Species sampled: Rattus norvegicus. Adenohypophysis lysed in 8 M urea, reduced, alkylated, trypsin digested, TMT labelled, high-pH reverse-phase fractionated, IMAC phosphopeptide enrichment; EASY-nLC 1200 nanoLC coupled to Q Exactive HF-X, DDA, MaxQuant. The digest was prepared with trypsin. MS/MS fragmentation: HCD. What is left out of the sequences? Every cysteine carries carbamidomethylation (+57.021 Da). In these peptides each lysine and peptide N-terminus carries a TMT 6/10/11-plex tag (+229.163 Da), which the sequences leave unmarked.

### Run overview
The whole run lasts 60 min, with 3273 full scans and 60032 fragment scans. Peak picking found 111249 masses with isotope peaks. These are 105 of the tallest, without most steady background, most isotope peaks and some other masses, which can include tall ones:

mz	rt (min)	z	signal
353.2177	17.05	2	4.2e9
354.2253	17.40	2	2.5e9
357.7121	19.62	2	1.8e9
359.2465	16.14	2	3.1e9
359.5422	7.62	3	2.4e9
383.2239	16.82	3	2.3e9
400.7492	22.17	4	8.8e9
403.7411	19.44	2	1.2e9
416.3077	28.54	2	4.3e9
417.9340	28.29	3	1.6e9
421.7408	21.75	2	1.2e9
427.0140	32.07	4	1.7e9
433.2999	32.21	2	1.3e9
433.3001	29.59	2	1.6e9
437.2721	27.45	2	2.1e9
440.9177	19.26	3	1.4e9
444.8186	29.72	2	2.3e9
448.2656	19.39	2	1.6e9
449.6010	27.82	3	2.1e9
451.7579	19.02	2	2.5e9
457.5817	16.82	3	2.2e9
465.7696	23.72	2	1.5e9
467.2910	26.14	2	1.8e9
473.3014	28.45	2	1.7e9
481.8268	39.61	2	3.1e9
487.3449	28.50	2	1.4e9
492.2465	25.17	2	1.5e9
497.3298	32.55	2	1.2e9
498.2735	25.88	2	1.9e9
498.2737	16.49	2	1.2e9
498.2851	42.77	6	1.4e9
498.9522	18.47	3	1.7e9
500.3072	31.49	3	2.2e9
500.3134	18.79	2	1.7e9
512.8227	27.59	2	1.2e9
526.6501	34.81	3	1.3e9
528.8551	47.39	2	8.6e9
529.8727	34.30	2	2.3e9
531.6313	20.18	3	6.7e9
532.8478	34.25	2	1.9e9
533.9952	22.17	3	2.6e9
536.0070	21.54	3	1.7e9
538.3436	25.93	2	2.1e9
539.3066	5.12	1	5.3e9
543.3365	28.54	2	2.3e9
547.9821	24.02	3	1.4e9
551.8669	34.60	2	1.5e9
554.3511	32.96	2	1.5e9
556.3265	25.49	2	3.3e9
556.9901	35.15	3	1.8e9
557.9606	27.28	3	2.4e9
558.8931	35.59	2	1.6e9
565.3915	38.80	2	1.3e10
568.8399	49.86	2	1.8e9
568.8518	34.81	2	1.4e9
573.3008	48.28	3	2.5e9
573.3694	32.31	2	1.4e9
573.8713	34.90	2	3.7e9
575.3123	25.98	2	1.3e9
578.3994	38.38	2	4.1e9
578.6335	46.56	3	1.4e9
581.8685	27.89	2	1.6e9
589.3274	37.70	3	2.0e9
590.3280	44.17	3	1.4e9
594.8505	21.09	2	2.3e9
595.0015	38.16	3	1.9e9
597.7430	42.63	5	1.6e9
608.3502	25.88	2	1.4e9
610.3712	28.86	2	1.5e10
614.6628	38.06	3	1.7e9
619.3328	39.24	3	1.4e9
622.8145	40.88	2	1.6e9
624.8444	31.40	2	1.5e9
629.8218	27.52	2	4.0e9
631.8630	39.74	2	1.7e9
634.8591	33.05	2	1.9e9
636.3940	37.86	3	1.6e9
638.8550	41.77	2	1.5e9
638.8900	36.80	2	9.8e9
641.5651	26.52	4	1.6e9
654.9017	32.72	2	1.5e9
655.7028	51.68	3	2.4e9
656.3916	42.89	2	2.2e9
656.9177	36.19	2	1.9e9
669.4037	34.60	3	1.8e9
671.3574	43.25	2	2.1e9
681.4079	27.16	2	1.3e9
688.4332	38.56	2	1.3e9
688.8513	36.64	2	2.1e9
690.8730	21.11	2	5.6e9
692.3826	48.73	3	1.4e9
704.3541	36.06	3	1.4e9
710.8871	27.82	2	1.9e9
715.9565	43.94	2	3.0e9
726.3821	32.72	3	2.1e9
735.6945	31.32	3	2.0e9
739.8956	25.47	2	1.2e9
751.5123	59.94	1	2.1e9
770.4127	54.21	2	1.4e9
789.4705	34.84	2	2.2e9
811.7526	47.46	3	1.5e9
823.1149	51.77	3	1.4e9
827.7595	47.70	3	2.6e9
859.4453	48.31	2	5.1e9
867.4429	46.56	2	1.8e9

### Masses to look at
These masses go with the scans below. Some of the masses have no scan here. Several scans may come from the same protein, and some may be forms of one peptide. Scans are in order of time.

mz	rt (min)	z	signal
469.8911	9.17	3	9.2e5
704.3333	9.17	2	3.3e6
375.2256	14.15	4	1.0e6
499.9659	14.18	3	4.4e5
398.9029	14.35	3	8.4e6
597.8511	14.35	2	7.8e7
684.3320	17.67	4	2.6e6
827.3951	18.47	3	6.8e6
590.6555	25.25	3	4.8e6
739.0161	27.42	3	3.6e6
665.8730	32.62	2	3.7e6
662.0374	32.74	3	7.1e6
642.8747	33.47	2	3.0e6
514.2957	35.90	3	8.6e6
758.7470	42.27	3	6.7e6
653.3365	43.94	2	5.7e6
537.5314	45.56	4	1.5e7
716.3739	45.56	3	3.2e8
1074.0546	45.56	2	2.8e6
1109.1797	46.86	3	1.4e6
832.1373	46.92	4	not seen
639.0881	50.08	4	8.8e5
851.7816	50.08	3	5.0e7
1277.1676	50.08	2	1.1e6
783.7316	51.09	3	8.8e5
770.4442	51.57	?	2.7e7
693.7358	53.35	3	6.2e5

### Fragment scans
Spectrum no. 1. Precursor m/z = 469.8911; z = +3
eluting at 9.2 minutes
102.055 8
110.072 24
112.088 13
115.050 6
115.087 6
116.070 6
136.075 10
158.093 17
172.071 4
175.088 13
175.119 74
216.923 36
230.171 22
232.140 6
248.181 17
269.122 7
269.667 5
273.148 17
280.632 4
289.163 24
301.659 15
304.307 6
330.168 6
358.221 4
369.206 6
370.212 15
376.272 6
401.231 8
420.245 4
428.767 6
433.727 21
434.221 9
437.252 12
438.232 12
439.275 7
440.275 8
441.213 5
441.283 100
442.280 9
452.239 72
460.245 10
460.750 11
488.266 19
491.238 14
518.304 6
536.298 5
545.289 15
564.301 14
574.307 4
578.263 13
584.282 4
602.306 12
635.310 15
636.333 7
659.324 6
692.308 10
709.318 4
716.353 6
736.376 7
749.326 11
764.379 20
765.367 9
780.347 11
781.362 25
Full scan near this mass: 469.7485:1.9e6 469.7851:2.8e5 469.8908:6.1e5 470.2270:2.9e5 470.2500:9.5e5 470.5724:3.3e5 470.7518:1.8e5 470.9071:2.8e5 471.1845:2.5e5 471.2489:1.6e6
Identified fragments:
m/z 175.119: y1
m/z 232.140: y2
m/z 289.163: y3
m/z 491.238: y4
m/z 578.263: y5
m/z 692.308: y7
m/z 749.326: y8
m/z 488.266: b4
m/z 545.289: b5
m/z 602.306: b6
m/z 659.324: b7
m/z 716.353: b8
m/z 158.093: y1-17
m/z 280.632: y5-18^2+
m/z 172.071: internal GGG
m/z 112.088: R-17 immonium
m/z 230.171: whole tag
Call: SGGGGGGGGGSW[Oxidation]GGR
Estimated probability: 90%

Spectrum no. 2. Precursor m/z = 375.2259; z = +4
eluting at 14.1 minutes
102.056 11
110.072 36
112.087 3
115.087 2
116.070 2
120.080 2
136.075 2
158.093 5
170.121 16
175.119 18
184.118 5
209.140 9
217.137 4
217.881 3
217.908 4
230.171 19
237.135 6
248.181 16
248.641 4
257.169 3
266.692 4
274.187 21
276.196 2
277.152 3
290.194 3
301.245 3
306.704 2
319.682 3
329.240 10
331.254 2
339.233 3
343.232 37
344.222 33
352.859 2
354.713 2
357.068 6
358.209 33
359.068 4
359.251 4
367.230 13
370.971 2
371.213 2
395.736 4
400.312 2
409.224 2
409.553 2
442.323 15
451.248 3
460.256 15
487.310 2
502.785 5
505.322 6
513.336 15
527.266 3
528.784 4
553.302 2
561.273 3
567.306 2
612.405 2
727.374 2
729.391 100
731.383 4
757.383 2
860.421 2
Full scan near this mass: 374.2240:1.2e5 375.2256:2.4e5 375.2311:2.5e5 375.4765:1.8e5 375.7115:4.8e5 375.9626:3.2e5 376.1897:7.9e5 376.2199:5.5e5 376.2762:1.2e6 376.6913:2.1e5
Identified fragments:
m/z 175.119: y1
m/z 266.692: y2^2+
m/z 395.736: y4^2+
m/z 460.256: y5^2+
m/z 528.784: y6^2+
m/z 352.859: y6^3+
m/z 329.240: b1
m/z 442.323: b2
m/z 290.194: b3^2+
m/z 354.713: b4^2+
m/z 158.093: y1-17
m/z 451.248: y5-18^2+
m/z 301.245: a1
m/z 370.971: p-17^4+
m/z 102.056: E immonium
m/z 110.072: H immonium
m/z 112.087: R-17 immonium
m/z 230.171: whole tag
Call: VLHEEEKR
Estimated probability: 99%

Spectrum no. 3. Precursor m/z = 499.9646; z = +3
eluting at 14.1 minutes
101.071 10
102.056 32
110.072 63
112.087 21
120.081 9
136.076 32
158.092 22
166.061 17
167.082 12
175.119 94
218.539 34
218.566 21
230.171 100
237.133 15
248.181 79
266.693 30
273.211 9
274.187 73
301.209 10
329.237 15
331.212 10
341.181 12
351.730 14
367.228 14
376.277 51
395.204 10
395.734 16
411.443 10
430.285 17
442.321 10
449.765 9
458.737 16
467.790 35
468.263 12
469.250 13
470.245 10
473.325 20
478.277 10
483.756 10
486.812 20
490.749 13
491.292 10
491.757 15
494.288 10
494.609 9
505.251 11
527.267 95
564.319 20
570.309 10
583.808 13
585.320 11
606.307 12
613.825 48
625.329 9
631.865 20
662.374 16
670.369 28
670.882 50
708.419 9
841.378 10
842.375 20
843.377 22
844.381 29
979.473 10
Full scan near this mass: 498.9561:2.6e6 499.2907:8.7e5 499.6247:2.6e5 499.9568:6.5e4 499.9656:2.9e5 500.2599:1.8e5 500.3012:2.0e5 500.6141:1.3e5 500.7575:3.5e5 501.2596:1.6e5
The same neutral mass as scan 2, at another charge and at about the same time. Shared peaks include scan 2's b1, b2, y1, y2^2+ and y4^2+.
Identified fragments:
m/z 175.119: y1
m/z 266.693: y2^2+
m/z 331.212: y3^2+
m/z 395.734: y4^2+
m/z 585.320: y7^2+
m/z 329.237: b1
m/z 442.321: b2
m/z 708.419: b4
m/z 483.756: b6^2+
m/z 662.374: b7^2+
m/z 158.092: y1-17
m/z 494.288: p-17^3+
m/z 102.056: E immonium
m/z 110.072: H immonium
m/z 112.087: R-17 immonium
m/z 230.171: whole tag
Call: VLHEEEKR
Estimated probability: 98%

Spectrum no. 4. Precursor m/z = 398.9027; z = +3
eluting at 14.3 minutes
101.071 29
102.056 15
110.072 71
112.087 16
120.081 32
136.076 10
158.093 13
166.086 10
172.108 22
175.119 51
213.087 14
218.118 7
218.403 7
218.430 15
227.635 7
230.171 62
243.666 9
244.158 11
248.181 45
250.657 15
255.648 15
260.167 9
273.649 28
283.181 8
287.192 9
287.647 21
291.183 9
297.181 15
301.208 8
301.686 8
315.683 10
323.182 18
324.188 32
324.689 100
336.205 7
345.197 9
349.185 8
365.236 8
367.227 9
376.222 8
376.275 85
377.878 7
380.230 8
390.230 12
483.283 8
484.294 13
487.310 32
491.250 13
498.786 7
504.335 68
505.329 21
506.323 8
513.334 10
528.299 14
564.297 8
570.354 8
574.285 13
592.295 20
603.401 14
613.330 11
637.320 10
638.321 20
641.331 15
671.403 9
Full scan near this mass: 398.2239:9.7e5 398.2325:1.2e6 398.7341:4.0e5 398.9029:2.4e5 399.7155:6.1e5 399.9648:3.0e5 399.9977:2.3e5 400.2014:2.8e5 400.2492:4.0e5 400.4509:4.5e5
Identified fragments:
m/z 376.275: y1
m/z 504.335: y2
m/z 603.401: y3
m/z 287.192: b1
m/z 491.250: b3
m/z 592.295: b4
m/z 487.310: y2-17
m/z 244.158: y2-17^2+
m/z 528.299: b4-64
m/z 574.285: b4-18
m/z 101.071: Q immonium
m/z 230.171: whole tag
Call: GM[Oxidation]GTVQK
Estimated probability: 99%

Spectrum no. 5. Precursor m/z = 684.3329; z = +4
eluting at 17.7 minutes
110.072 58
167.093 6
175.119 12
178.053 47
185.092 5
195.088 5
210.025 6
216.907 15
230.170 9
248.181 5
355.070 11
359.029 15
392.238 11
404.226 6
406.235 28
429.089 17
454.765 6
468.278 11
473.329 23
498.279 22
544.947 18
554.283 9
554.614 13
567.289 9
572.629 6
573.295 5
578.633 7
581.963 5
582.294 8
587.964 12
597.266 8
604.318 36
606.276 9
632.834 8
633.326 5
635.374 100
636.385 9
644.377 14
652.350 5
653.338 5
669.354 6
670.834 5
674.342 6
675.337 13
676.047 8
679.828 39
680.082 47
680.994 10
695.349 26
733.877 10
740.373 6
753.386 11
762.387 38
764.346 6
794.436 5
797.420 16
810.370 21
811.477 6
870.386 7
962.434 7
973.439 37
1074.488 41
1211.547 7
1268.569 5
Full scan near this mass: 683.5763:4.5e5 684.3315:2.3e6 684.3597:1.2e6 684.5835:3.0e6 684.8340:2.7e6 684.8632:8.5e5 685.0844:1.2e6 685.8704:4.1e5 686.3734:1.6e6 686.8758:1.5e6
Identified fragments:
m/z 175.119: y1
m/z 404.226: y3
m/z 567.289: y4
m/z 695.349: y5
m/z 810.370: y6
m/z 973.439: y7
m/z 1074.488: y8
m/z 1211.547: y9
m/z 606.276: y9^2+
m/z 1268.569: y10
m/z 764.346: y13^2+
m/z 870.386: y15^2+
m/z 962.434: y17^2+
m/z 406.235: b6^2+
m/z 454.765: b7^2+
m/z 498.279: b8^2+
m/z 604.318: b10^2+
m/z 632.834: b11^2+
m/z 733.877: b13^2+
m/z 762.387: b14^2+
m/z 554.283: b15^3+
m/z 587.964: b16^3+
m/z 597.266: y9-18^2+
m/z 794.436: b6-17
m/z 674.342: b12-18^2+
m/z 753.386: b14-18^2+
m/z 679.828: p-18^4+
m/z 680.082: p-17^4+
m/z 167.093: internal GH-28
m/z 185.092: internal PS
m/z 195.088: internal GH
m/z 110.072: H immonium
m/z 230.170: whole tag
m/z 554.614: b15^3+ isotope
Call: RPGAAEPSPDGTTGHTYN[Deamidated]QYTQR
Estimated probability: 98%

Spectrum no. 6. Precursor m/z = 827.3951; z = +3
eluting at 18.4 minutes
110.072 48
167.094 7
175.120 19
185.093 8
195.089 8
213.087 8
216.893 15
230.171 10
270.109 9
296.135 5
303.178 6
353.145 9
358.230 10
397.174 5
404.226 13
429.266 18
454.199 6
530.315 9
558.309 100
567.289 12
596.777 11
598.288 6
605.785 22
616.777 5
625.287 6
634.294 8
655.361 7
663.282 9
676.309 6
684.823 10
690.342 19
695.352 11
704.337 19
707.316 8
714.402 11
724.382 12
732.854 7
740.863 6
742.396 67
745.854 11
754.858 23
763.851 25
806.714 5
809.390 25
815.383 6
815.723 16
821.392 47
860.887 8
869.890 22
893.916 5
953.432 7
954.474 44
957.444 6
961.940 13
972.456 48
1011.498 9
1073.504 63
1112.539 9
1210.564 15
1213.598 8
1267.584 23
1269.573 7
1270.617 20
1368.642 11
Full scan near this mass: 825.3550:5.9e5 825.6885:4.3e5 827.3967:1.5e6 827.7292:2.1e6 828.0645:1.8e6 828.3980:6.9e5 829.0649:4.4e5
Compared with scan 5, the neutral mass is about 254.14 Da lighter. The peaks in common include that scan's y1, y3, y4 and y5.
Identified fragments:
m/z 175.120: y1
m/z 303.178: y2
m/z 404.226: y3
m/z 567.289: y4
m/z 695.352: y5
m/z 809.390: y6
m/z 972.456: y7
m/z 1073.504: y8
m/z 1210.564: y9
m/z 605.785: y9^2+
m/z 1267.584: y10
m/z 634.294: y10^2+
m/z 1368.642: y11
m/z 684.823: y11^2+
m/z 763.851: y13^2+
m/z 869.890: y15^2+
m/z 961.940: y17^2+
m/z 358.230: b2
m/z 429.266: b3
m/z 558.309: b4
m/z 655.361: b5
m/z 742.396: b6
m/z 954.474: b8
m/z 1011.498: b9
m/z 1112.539: b10
m/z 1213.598: b11
m/z 1270.617: b12
m/z 704.337: b13^2+
m/z 754.858: b14^2+
m/z 957.444: b17^2+
m/z 596.777: y9-18^2+
m/z 625.287: y10-18^2+
m/z 676.309: y11-17^2+
m/z 860.887: y15-18^2+
m/z 953.432: y17-17^2+
m/z 724.382: b6-18
m/z 745.854: b14-18^2+
m/z 530.315: a4
m/z 714.402: a6
m/z 821.392: p-18^3+
m/z 167.094: internal GH-28
m/z 185.093: internal PS
m/z 195.089: internal GH
m/z 213.087: internal PD
m/z 270.109: internal PDG
m/z 296.135: internal TGH
m/z 397.174: internal PSPD
m/z 110.072: H immonium
m/z 230.171: whole tag
Call: GAAEPSPDGTTGHTYNQYTQR
Estimated probability: 99%

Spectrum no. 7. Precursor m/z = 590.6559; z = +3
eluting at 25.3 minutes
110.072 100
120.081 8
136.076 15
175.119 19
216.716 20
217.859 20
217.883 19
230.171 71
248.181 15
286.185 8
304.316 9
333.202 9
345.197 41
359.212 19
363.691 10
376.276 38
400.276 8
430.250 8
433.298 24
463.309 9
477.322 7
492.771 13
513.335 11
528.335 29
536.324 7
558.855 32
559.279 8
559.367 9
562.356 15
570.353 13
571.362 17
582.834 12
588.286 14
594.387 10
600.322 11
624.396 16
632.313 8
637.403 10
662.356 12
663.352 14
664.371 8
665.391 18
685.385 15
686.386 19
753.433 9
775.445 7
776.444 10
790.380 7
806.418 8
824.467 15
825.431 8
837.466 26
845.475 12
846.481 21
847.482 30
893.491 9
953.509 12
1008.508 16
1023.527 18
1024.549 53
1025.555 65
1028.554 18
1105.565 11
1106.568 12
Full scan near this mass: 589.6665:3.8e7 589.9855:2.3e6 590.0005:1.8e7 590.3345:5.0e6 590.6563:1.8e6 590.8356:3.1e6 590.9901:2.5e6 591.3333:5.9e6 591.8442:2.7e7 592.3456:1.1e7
Identified fragments:
m/z 175.119: y1
m/z 536.324: y4
m/z 664.371: y5
m/z 893.491: y7
m/z 1008.508: y8
m/z 1105.565: y9
m/z 400.276: b2
m/z 528.335: b3
m/z 665.391: b4
m/z 333.202: b4^2+
m/z 1106.568: b8
m/z 637.403: a4
m/z 110.072: H immonium
m/z 120.081: F immonium
m/z 230.171: whole tag
Call: GLQHPDTQQTFIR
Estimated probability: 99%

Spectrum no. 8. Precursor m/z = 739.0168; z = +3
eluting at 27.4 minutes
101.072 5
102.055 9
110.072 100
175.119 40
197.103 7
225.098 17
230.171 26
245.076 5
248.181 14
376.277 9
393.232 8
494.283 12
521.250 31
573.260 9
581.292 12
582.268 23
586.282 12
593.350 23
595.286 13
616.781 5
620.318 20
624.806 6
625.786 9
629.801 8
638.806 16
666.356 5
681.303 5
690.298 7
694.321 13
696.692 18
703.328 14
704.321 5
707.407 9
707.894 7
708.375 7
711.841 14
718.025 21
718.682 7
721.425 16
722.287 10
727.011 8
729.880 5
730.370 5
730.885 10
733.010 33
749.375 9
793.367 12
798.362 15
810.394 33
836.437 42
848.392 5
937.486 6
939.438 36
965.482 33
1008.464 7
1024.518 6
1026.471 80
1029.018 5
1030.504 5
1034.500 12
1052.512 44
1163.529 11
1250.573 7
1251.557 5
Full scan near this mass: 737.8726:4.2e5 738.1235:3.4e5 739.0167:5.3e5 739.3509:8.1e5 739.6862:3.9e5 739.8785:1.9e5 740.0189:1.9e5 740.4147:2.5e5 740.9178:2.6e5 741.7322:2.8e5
Identified fragments:
m/z 175.119: y1
m/z 521.250: y4
m/z 620.318: y5
m/z 810.394: y6
m/z 939.438: y7
m/z 1026.471: y8
m/z 1163.529: y9
m/z 582.268: y9^2+
m/z 625.786: y10^2+
m/z 393.232: b1
m/z 494.283: b2
m/z 593.350: b3
m/z 836.437: b5
m/z 965.482: b6
m/z 1052.512: b7
m/z 595.286: b8^2+
m/z 638.806: b9^2+
m/z 703.328: b10^2+
m/z 798.362: b11^2+
m/z 793.367: y6-17
m/z 1008.464: y8-18
m/z 573.260: y9-18^2+
m/z 616.781: y10-18^2+
m/z 681.303: y11-18^2+
m/z 1034.500: b7-18
m/z 586.282: b8-18^2+
m/z 629.801: b9-18^2+
m/z 694.321: b10-18^2+
m/z 937.486: a6
m/z 1024.518: a7
m/z 733.010: p-18^3+
m/z 197.103: internal SH-28
m/z 225.098: internal SH
m/z 245.076: internal DE
m/z 101.072: Q immonium
m/z 102.055: E immonium
m/z 110.072: H immonium
m/z 230.171: whole tag
Call: YTVQDESHSEW[Trp->Kynurenin]VSCVR
Estimated probability: 90%

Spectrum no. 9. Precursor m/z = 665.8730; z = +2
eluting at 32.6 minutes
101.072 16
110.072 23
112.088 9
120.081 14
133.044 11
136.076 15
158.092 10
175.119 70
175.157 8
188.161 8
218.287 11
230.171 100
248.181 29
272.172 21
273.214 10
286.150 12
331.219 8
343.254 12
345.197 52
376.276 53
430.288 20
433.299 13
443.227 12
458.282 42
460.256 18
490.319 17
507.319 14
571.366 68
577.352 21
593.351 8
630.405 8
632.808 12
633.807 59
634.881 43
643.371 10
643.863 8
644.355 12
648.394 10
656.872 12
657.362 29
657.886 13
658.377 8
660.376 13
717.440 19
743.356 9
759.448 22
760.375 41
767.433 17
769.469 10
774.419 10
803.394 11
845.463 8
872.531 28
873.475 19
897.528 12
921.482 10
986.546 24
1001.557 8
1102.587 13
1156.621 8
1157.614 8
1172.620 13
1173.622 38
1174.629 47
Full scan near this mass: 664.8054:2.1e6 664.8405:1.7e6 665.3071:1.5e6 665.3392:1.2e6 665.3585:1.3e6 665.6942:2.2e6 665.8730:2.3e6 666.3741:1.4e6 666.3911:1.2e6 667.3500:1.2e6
Identified fragments:
m/z 175.119: y1
m/z 760.375: y6
m/z 986.546: y8
m/z 345.197: b1
m/z 458.282: b2
m/z 571.366: b3
m/z 769.469: b5
m/z 897.528: b6
m/z 1156.621: b8
m/z 158.092: y1-17
m/z 286.150: y2-17
m/z 743.356: y6-17
m/z 430.288: a2
m/z 656.872: p-18^2+
m/z 657.362: p-17^2+
m/z 101.072: Q immonium
m/z 112.088: R-17 immonium
m/z 230.171: whole tag
Call: DIIPTQMQR
Estimated probability: 99%
Likely co-fragmented peptide: TESLVIPSTR (2+), giving b4 660.376, b5 759.448, b6 872.531, y9 1001.557

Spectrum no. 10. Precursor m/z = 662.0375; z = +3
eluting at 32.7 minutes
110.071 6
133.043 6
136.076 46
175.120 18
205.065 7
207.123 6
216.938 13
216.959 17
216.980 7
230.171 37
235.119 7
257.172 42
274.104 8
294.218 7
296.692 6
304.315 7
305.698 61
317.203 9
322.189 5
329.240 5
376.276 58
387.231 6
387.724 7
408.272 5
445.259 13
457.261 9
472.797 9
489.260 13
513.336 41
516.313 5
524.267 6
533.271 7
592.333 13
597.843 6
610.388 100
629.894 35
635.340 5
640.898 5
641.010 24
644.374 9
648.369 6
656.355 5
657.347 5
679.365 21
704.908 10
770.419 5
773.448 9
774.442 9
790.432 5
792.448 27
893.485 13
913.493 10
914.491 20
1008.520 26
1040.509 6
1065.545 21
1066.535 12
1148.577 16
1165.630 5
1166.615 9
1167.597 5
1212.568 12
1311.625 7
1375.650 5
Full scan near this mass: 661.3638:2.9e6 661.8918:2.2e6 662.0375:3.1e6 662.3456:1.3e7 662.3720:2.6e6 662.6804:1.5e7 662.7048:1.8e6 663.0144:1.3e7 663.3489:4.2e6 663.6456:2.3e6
Identified fragments:
m/z 175.120: y1
m/z 790.432: y6
m/z 1040.509: y8
m/z 294.218: b1^2+
m/z 408.272: b3^2+
m/z 472.797: b4^2+
m/z 516.313: b5^2+
m/z 597.843: b6^2+
m/z 648.369: b7^2+
m/z 704.908: b8^2+
m/z 656.355: p-17^3+
m/z 133.043: C(cam) immonium
m/z 136.076: Y immonium
m/z 230.171: whole tag
Call: KVEESYTLLCQR
Estimated probability: 90%

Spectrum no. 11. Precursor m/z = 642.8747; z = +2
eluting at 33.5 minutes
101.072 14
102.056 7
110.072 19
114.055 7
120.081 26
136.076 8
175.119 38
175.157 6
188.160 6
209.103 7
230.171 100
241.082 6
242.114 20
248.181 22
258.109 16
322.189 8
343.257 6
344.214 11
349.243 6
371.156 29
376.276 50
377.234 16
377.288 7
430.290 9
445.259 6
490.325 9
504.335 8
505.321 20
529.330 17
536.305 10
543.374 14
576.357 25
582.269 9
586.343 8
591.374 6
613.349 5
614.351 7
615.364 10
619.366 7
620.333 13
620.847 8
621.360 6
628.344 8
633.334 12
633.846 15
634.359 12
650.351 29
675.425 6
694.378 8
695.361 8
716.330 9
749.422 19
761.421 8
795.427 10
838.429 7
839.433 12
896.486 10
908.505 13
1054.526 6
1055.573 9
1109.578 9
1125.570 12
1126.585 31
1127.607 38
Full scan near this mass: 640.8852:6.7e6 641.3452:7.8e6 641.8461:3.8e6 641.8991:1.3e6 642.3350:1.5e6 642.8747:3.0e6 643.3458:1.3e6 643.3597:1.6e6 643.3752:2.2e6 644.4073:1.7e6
Identified fragments:
m/z 376.276: y1
m/z 694.378: y4
m/z 795.427: y5
m/z 908.505: y6
m/z 377.234: b1
m/z 490.325: b2
m/z 591.374: b3
m/z 349.243: a1
m/z 634.359: p-17^2+
m/z 120.081: F immonium
m/z 230.171: whole tag
Call: FLTCGTK
Estimated probability: 95%

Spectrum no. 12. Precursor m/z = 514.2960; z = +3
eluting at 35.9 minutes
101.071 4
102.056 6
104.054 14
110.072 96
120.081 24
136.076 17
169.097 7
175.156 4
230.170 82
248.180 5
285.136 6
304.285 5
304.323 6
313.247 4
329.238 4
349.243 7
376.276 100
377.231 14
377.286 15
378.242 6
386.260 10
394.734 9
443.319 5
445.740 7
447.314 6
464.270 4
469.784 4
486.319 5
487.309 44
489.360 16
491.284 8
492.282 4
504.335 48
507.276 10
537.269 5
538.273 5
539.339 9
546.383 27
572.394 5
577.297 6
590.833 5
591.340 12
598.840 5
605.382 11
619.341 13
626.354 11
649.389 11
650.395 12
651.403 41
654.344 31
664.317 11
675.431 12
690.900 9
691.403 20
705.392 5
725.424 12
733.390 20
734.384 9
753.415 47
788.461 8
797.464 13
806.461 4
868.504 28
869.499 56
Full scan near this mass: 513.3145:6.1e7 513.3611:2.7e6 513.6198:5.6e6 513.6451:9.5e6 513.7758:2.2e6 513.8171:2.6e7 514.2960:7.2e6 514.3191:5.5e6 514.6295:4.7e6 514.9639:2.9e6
Identified fragments:
m/z 376.276: y1
m/z 504.335: y2
m/z 651.403: y3
m/z 788.461: y4
m/z 394.734: y4^2+
m/z 507.276: b3
m/z 654.344: b4
m/z 753.415: b5
m/z 445.740: b6^2+
m/z 487.309: y2-17
m/z 626.354: a4
m/z 285.136: internal HF
m/z 101.071: Q immonium
m/z 110.072: H immonium
m/z 120.081: F immonium
m/z 136.076: Y immonium
m/z 230.170: whole tag
Call: GYGFVHFQK
Estimated probability: 99%

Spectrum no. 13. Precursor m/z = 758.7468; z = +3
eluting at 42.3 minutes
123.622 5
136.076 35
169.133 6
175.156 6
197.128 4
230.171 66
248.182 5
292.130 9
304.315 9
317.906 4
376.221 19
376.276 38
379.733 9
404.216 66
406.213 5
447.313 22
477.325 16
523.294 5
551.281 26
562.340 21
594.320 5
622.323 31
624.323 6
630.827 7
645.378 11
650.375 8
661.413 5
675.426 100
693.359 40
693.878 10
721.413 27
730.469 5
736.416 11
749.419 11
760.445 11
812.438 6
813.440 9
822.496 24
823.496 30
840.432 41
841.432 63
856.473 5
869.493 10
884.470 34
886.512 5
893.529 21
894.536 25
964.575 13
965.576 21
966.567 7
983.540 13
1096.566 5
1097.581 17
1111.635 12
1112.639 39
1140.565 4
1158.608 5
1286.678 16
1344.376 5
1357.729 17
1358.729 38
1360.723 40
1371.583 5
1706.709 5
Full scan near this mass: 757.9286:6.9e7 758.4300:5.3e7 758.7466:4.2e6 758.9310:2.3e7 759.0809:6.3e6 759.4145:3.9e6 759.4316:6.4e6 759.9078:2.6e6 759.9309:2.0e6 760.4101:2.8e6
Identified fragments:
m/z 376.276: y1
m/z 447.313: y2
m/z 562.340: y3
m/z 661.413: y4
m/z 379.733: y5^2+
m/z 886.512: y6
m/z 650.375: b4
m/z 721.413: b5
m/z 884.470: b6
m/z 983.540: b7
m/z 1097.581: b8
m/z 869.493: y6-17
m/z 856.473: a6
m/z 292.130: internal GYA
m/z 136.076: Y immonium
m/z 230.171: whole tag
Call: SLGYAYVNYQQPVDAK
Estimated probability: 99%

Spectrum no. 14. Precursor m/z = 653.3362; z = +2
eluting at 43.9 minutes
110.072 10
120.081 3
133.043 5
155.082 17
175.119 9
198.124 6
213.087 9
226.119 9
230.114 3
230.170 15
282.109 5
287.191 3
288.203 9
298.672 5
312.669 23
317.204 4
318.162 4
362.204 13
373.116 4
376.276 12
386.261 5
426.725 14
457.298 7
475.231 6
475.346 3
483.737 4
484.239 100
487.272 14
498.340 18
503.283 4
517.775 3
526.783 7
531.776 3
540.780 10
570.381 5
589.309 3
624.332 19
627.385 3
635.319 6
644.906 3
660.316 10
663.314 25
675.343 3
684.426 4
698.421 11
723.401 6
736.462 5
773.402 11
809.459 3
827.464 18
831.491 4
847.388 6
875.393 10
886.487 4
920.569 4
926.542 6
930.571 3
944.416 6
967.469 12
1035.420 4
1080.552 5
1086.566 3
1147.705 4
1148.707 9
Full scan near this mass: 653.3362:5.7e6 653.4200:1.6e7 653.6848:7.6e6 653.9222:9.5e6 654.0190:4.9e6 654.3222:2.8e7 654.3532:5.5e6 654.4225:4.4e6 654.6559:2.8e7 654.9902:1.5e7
Identified fragments: no ion series assigned
Call: unidentified
Several fragments fit a peptide of similar m/z: SWCPDCVEAEPIIR (3+), giving y1 175.119, y2 288.203, y4 498.340, b2 503.283, y5 627.385, b3 663.314, y6 698.421, y7 827.464, b5 875.393, b6 1035.420, y9 1086.566

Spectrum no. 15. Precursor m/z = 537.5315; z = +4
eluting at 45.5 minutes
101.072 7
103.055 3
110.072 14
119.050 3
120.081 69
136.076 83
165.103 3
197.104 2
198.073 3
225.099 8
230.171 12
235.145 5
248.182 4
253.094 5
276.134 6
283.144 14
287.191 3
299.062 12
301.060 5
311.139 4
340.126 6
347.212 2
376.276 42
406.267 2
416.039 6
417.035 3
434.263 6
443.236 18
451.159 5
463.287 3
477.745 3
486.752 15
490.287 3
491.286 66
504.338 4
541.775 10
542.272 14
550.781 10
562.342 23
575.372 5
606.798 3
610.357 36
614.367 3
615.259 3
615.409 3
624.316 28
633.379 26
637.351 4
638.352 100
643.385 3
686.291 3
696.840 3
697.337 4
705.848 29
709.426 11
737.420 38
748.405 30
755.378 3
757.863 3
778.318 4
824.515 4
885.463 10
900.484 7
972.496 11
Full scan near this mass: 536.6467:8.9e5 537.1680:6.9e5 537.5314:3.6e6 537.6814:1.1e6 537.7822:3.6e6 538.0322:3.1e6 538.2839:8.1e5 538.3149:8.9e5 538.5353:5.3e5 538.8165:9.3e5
Identified fragments:
m/z 376.276: y1
m/z 562.342: y3
m/z 633.379: y4
m/z 748.405: y5
m/z 885.463: y6
m/z 443.236: y6^2+
m/z 972.496: y7
m/z 486.752: y7^2+
m/z 550.781: y8^2+
m/z 624.316: y9^2+
m/z 705.848: y10^2+
m/z 755.378: y11^2+
m/z 287.191: b1
m/z 434.263: b2
m/z 491.286: b3
m/z 638.352: b4
m/z 737.420: b5
m/z 900.484: b6
m/z 757.863: b11^2+
m/z 477.745: y7-18^2+
m/z 541.775: y8-18^2+
m/z 542.272: y8-17^2+
m/z 696.840: y10-18^2+
m/z 697.337: y10-17^2+
m/z 406.267: a2
m/z 463.287: a3
m/z 610.357: a4
m/z 709.426: a5
m/z 197.104: internal SH-28
m/z 225.099: internal SH
m/z 253.094: internal HD
m/z 276.134: internal FQ
m/z 283.144: internal YF-28
m/z 311.139: internal YF
m/z 340.126: internal SHD
m/z 101.072: Q immonium
m/z 110.072: H immonium
m/z 120.081: F immonium
m/z 136.076: Y immonium
m/z 230.171: whole tag
Call: GFGFVYFQSHDAADK
Estimated probability: 99%

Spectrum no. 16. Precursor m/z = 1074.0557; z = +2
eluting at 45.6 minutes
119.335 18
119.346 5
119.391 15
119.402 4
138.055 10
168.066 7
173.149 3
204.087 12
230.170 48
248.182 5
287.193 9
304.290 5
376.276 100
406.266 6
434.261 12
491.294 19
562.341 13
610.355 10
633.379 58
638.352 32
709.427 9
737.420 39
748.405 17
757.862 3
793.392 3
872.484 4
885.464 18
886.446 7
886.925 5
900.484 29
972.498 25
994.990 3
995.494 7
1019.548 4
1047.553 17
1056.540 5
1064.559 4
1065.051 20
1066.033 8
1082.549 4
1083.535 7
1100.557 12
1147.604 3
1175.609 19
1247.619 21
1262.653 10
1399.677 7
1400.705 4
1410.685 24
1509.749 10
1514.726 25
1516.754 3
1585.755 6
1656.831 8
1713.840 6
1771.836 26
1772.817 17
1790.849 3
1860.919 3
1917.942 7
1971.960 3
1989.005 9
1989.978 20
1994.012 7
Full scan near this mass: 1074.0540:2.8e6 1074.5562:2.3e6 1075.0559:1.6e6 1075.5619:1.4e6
Same neutral mass as scan 15, at another charge and at about the same time. Shared peaks include scan 15's b6, b11^2+, y1, y3, y4, y5, y6 and y7.
Identified fragments:
m/z 376.276: y1
m/z 562.341: y3
m/z 633.379: y4
m/z 748.405: y5
m/z 885.464: y6
m/z 972.498: y7
m/z 1100.557: y8
m/z 1247.619: y9
m/z 1410.685: y10
m/z 1509.749: y11
m/z 1713.840: y13
m/z 1860.919: y14
m/z 287.193: b1
m/z 434.261: b2
m/z 638.352: b4
m/z 737.420: b5
m/z 900.484: b6
m/z 1047.553: b7
m/z 1175.609: b8
m/z 1262.653: b9
m/z 1514.726: b11
m/z 757.862: b11^2+
m/z 1585.755: b12
m/z 793.392: b12^2+
m/z 1771.836: b14
m/z 1082.549: y8-18
m/z 1083.535: y8-17
m/z 406.266: a2
m/z 610.355: a4
m/z 709.427: a5
m/z 872.484: a6
m/z 1065.051: p-18^2+
m/z 230.170: whole tag
Call: GFGFVYFQSHDAADK
Estimated probability: 99%

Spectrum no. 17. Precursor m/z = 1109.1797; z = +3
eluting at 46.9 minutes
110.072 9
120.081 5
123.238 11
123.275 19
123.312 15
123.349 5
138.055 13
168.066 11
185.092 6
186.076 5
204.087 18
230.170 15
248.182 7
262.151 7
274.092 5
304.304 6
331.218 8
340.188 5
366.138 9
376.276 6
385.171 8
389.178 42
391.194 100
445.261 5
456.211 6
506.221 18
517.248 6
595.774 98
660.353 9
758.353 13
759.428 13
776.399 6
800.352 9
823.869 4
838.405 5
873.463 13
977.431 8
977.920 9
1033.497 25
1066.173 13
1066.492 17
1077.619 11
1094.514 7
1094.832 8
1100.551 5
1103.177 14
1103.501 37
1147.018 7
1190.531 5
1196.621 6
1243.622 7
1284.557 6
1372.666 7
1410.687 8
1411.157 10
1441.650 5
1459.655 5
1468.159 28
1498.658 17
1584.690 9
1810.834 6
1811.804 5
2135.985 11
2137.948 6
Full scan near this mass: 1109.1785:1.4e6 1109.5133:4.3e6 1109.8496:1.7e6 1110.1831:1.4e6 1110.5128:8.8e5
Identified fragments:
m/z 391.194: y3
m/z 506.221: y4
m/z 389.178: y6^2+
m/z 1190.531: y10
m/z 595.774: y10^2+
m/z 758.353: y13^2+
m/z 823.869: y14^2+
m/z 977.431: y16^2+
m/z 1147.018: y19^2+
m/z 331.218: b1
m/z 445.261: b2
m/z 660.353: b4
m/z 759.428: b5
m/z 873.463: b6
m/z 1033.497: b7
m/z 1243.622: b9
m/z 1372.666: b10
m/z 1810.834: b13
m/z 2135.985: b16
m/z 1468.159: b23^2+
m/z 1498.658: y13-17
m/z 1459.655: b23-17^2+
m/z 1103.177: p-18^3+
m/z 1103.501: p-17^3+
m/z 340.188: internal PIE
m/z 120.081: F immonium
m/z 230.170: whole tag
Call: TNTNVNCPIECFMPLDVQADRDDSRE
Estimated probability: 99%

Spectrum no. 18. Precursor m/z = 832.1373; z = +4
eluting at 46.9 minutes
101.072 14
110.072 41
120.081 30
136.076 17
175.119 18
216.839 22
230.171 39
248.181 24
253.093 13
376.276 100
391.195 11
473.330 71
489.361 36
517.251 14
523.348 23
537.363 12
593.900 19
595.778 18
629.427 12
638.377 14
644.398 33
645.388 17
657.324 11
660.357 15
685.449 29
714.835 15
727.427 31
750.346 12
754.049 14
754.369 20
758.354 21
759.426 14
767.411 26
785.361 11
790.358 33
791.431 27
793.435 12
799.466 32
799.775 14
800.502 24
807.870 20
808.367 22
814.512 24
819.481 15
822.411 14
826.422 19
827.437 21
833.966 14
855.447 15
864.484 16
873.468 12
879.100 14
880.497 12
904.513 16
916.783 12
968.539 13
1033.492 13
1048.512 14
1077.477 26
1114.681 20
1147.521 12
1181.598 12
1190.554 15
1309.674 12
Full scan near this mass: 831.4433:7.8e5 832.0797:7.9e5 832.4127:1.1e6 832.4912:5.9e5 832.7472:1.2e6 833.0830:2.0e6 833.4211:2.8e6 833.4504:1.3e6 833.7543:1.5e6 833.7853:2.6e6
The same neutral mass as scan 17, at another charge and at about the same time. Recurring here: scan 17's b4, b5, b6, b7, y3, y10, y10^2+ and y13^2+.
Identified fragments:
m/z 391.195: y3
m/z 1190.554: y10
m/z 595.778: y10^2+
m/z 758.354: y13^2+
m/z 660.357: b4
m/z 759.426: b5
m/z 873.468: b6
m/z 1033.492: b7
m/z 855.447: b6-18
m/z 101.072: Q immonium
m/z 120.081: F immonium
m/z 230.171: whole tag
Call: TNTNVNCPIECFMPLDVQADRDDSRE
Estimated probability: 90%

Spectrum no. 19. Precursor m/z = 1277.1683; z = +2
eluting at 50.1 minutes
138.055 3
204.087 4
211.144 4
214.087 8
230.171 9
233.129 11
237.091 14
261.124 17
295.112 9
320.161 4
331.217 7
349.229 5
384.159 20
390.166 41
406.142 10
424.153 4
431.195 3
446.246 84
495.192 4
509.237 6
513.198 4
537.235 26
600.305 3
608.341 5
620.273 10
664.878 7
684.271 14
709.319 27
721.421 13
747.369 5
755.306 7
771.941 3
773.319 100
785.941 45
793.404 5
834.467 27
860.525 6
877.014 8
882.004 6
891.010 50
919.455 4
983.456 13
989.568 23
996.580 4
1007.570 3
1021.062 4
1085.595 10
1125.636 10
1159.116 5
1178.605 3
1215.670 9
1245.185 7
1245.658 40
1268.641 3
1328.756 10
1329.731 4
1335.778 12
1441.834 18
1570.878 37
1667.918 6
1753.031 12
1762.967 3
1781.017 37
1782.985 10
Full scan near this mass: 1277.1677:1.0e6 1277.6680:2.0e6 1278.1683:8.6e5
Identified fragments:
m/z 237.091: y2
m/z 384.159: y3
m/z 513.198: y4
m/z 773.319: y6
m/z 983.456: y8
m/z 331.217: b1
m/z 446.246: b2
m/z 860.525: b4
m/z 989.568: b5
m/z 1215.670: b7
m/z 1328.756: b8
m/z 1441.834: b9
m/z 721.421: b9^2+
m/z 1570.878: b10
m/z 785.941: b10^2+
m/z 1667.918: b11
m/z 834.467: b11^2+
m/z 1781.017: b12
m/z 891.010: b12^2+
m/z 1021.062: b14^2+
m/z 1085.595: b15^2+
m/z 1159.116: b16^2+
m/z 320.161: y3-64
m/z 495.192: y4-18
m/z 709.319: y6-64
m/z 755.306: y6-18
m/z 919.455: y8-64
m/z 882.004: b12-18^2+
m/z 1268.641: p-17^2+
m/z 211.144: internal PI
m/z 233.129: internal PY-28
m/z 261.124: internal PY
m/z 295.112: internal FM[Oxidation]
m/z 390.166: internal PYE
m/z 406.142: internal EFM[Oxidation]-18
m/z 424.153: internal EFM[Oxidation]
m/z 537.235: internal PYEF
m/z 600.305: internal PIPYE
m/z 684.271: internal PYEFM[Oxidation]
m/z 747.369: internal PIPYEF
m/z 230.171: whole tag
Call: TN[Deamidated]GKEPELLEPIPYEFM[Oxidation]A
Estimated probability: 99%

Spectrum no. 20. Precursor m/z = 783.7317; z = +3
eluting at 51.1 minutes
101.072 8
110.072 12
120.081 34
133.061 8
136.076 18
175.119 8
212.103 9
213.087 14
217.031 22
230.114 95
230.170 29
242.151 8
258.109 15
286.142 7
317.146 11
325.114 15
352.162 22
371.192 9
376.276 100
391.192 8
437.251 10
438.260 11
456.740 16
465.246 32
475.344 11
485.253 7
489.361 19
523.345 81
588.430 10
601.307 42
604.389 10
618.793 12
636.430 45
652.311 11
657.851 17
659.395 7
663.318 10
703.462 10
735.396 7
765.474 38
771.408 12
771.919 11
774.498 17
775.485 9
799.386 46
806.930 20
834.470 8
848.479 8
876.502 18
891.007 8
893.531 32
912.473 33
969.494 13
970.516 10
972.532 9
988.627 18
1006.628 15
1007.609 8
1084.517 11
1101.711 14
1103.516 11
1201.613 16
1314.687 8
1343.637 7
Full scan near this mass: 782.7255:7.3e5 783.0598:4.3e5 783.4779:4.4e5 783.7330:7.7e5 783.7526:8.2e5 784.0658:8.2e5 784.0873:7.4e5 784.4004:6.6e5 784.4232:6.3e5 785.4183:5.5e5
Identified fragments:
m/z 133.061: y1
m/z 230.114: y2
m/z 317.146: y3
m/z 972.532: b6
m/z 1201.613: b9
m/z 601.307: b9^2+
m/z 1314.687: b10
m/z 657.851: b10^2+
m/z 771.408: b12^2+
m/z 806.930: b13^2+
m/z 212.103: y2-18
m/z 213.087: y2-17
m/z 286.142: internal LDG
m/z 110.072: H immonium
m/z 120.081: F immonium
m/z 136.076: Y immonium
m/z 230.170: whole tag
Call: HLYTLDGGDIINALCFSPN
Estimated probability: 90%

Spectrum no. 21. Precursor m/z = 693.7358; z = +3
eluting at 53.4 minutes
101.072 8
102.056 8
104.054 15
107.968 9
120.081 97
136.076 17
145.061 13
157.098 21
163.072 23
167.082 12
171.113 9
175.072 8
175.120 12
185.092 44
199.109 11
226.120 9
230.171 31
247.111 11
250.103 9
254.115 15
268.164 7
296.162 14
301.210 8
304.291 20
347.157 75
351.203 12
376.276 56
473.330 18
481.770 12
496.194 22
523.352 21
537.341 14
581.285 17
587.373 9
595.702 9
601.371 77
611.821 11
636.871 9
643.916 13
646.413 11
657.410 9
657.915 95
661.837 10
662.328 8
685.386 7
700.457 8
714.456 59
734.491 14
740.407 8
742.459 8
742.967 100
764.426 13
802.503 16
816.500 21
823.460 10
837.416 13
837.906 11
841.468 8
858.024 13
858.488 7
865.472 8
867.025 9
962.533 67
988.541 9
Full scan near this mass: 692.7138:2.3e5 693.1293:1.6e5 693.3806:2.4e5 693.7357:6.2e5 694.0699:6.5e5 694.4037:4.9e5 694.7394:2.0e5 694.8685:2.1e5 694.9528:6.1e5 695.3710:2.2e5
Identified fragments:
m/z 163.072: y2
m/z 250.103: y3
m/z 347.157: y4
m/z 734.491: b2
m/z 537.341: b5^2+
m/z 601.371: b6^2+
m/z 657.915: b7^2+
m/z 714.456: b8^2+
m/z 742.967: b9^2+
m/z 816.500: b10^2+
m/z 867.025: b11^2+
m/z 145.061: y2-18
m/z 858.024: b11-18^2+
m/z 157.098: internal PS-28
m/z 167.082: internal PS-18
m/z 171.113: internal LG
m/z 175.072: internal SS
m/z 185.092: internal PS
m/z 199.109: internal TP
m/z 101.072: Q immonium
m/z 102.056: E immonium
m/z 120.081: F immonium
m/z 230.171: whole tag
Call: FKPIEQLLGFTPSSG
Estimated probability: 99%

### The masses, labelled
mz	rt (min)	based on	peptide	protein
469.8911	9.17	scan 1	SGGGGGGGGGSW[Oxidation]GGR	Hnrnpa0
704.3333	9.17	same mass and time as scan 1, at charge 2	SGGGGGGGGGSW[Oxidation]GGR	Hnrnpa0
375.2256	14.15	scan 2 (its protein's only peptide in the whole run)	VLHEEEKR	Gps2 (rests on one peptide)
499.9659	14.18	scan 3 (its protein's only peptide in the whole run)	VLHEEEKR	Gps2 (rests on one peptide)
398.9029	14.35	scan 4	GM[Oxidation]GTVQK	Rpl21
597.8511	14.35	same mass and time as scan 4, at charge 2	GM[Oxidation]GTVQK	Rpl21
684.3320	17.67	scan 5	RPGAAEPSPDGTTGHTYN[Deamidated]QYTQR	Fn1
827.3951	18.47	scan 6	GAAEPSPDGTTGHTYNQYTQR	Fn1
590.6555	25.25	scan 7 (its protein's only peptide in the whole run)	GLQHPDTQQTFIR	Tmco6 (rests on one peptide)
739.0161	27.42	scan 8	YTVQDESHSEW[Trp->Kynurenin]VSCVR	Rack1
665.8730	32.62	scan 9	DIIPTQMQR	Arhgef12
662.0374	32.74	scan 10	KVEESYTLLCQR	Arhgef12
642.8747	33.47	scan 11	FLTCGTK	Pik3c2a
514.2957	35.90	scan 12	GYGFVHFQK	Pabpc1l2b
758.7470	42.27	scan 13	SLGYAYVNYQQPVDAK	Pabpc1l2b
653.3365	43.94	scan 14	unassigned	-
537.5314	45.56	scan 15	GFGFVYFQSHDAADK	Hnrnpa0
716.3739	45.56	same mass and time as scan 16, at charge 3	GFGFVYFQSHDAADK	Hnrnpa0
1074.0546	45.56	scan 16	GFGFVYFQSHDAADK	Hnrnpa0
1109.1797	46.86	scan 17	TNTNVNCPIECFMPLDVQADRDDSRE	Fn1
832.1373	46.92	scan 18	TNTNVNCPIECFMPLDVQADRDDSRE	Fn1
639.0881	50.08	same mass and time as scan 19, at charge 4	TN[Deamidated]GKEPELLEPIPYEFM[Oxidation]A	Rpl21
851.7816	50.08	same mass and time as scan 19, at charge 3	TN[Deamidated]GKEPELLEPIPYEFM[Oxidation]A	Rpl21
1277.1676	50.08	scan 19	TN[Deamidated]GKEPELLEPIPYEFM[Oxidation]A	Rpl21
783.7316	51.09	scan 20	HLYTLDGGDIINALCFSPN	Rack1
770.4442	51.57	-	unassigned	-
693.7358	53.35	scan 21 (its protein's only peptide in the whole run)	FKPIEQLLGFTPSSG	Anapc16 (rests on one peptide)

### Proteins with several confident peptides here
- Scans 1, 15 and 16: 2 peptides of Heterogeneous nuclear ribonucleoprotein A0 (Hnrnpa0, A0ABK0LU98). These scans cover residues 140-154 and 270-284 of its 307 residues.
- Scans 4 and 19: 2 peptides of Large ribosomal subunit protein eL21 (Rpl21, P20280). These scans cover residues 44-50 and 143-160 of its 160 residues.
- Scans 5, 6, 17 and 18: 3 peptides of Fibronectin (Fn1, P04937). These scans cover residues 2425-2447 and 2452-2477 of its 2477 residues.
- Scans 8 and 20: 2 peptides of Small ribosomal subunit protein RACK1 (Rack1, P63245). These scans cover residues 140-155 and 226-244 of its 317 residues.
- Scans 9 and 10: 2 peptides of Rho guanine nucleotide exchange factor 12 (Arhgef12, Q5BMA6). These scans cover residues 928-936 and 1521-1532 of its 1546 residues.
- Scans 12 and 13: 2 peptides of Poly(A) binding protein, cytoplasmic 1-like 2A (Pabpc1l2b, A0A8I5ZSJ2). These scans cover residues 368-383 and 456-464 of its 526 residues.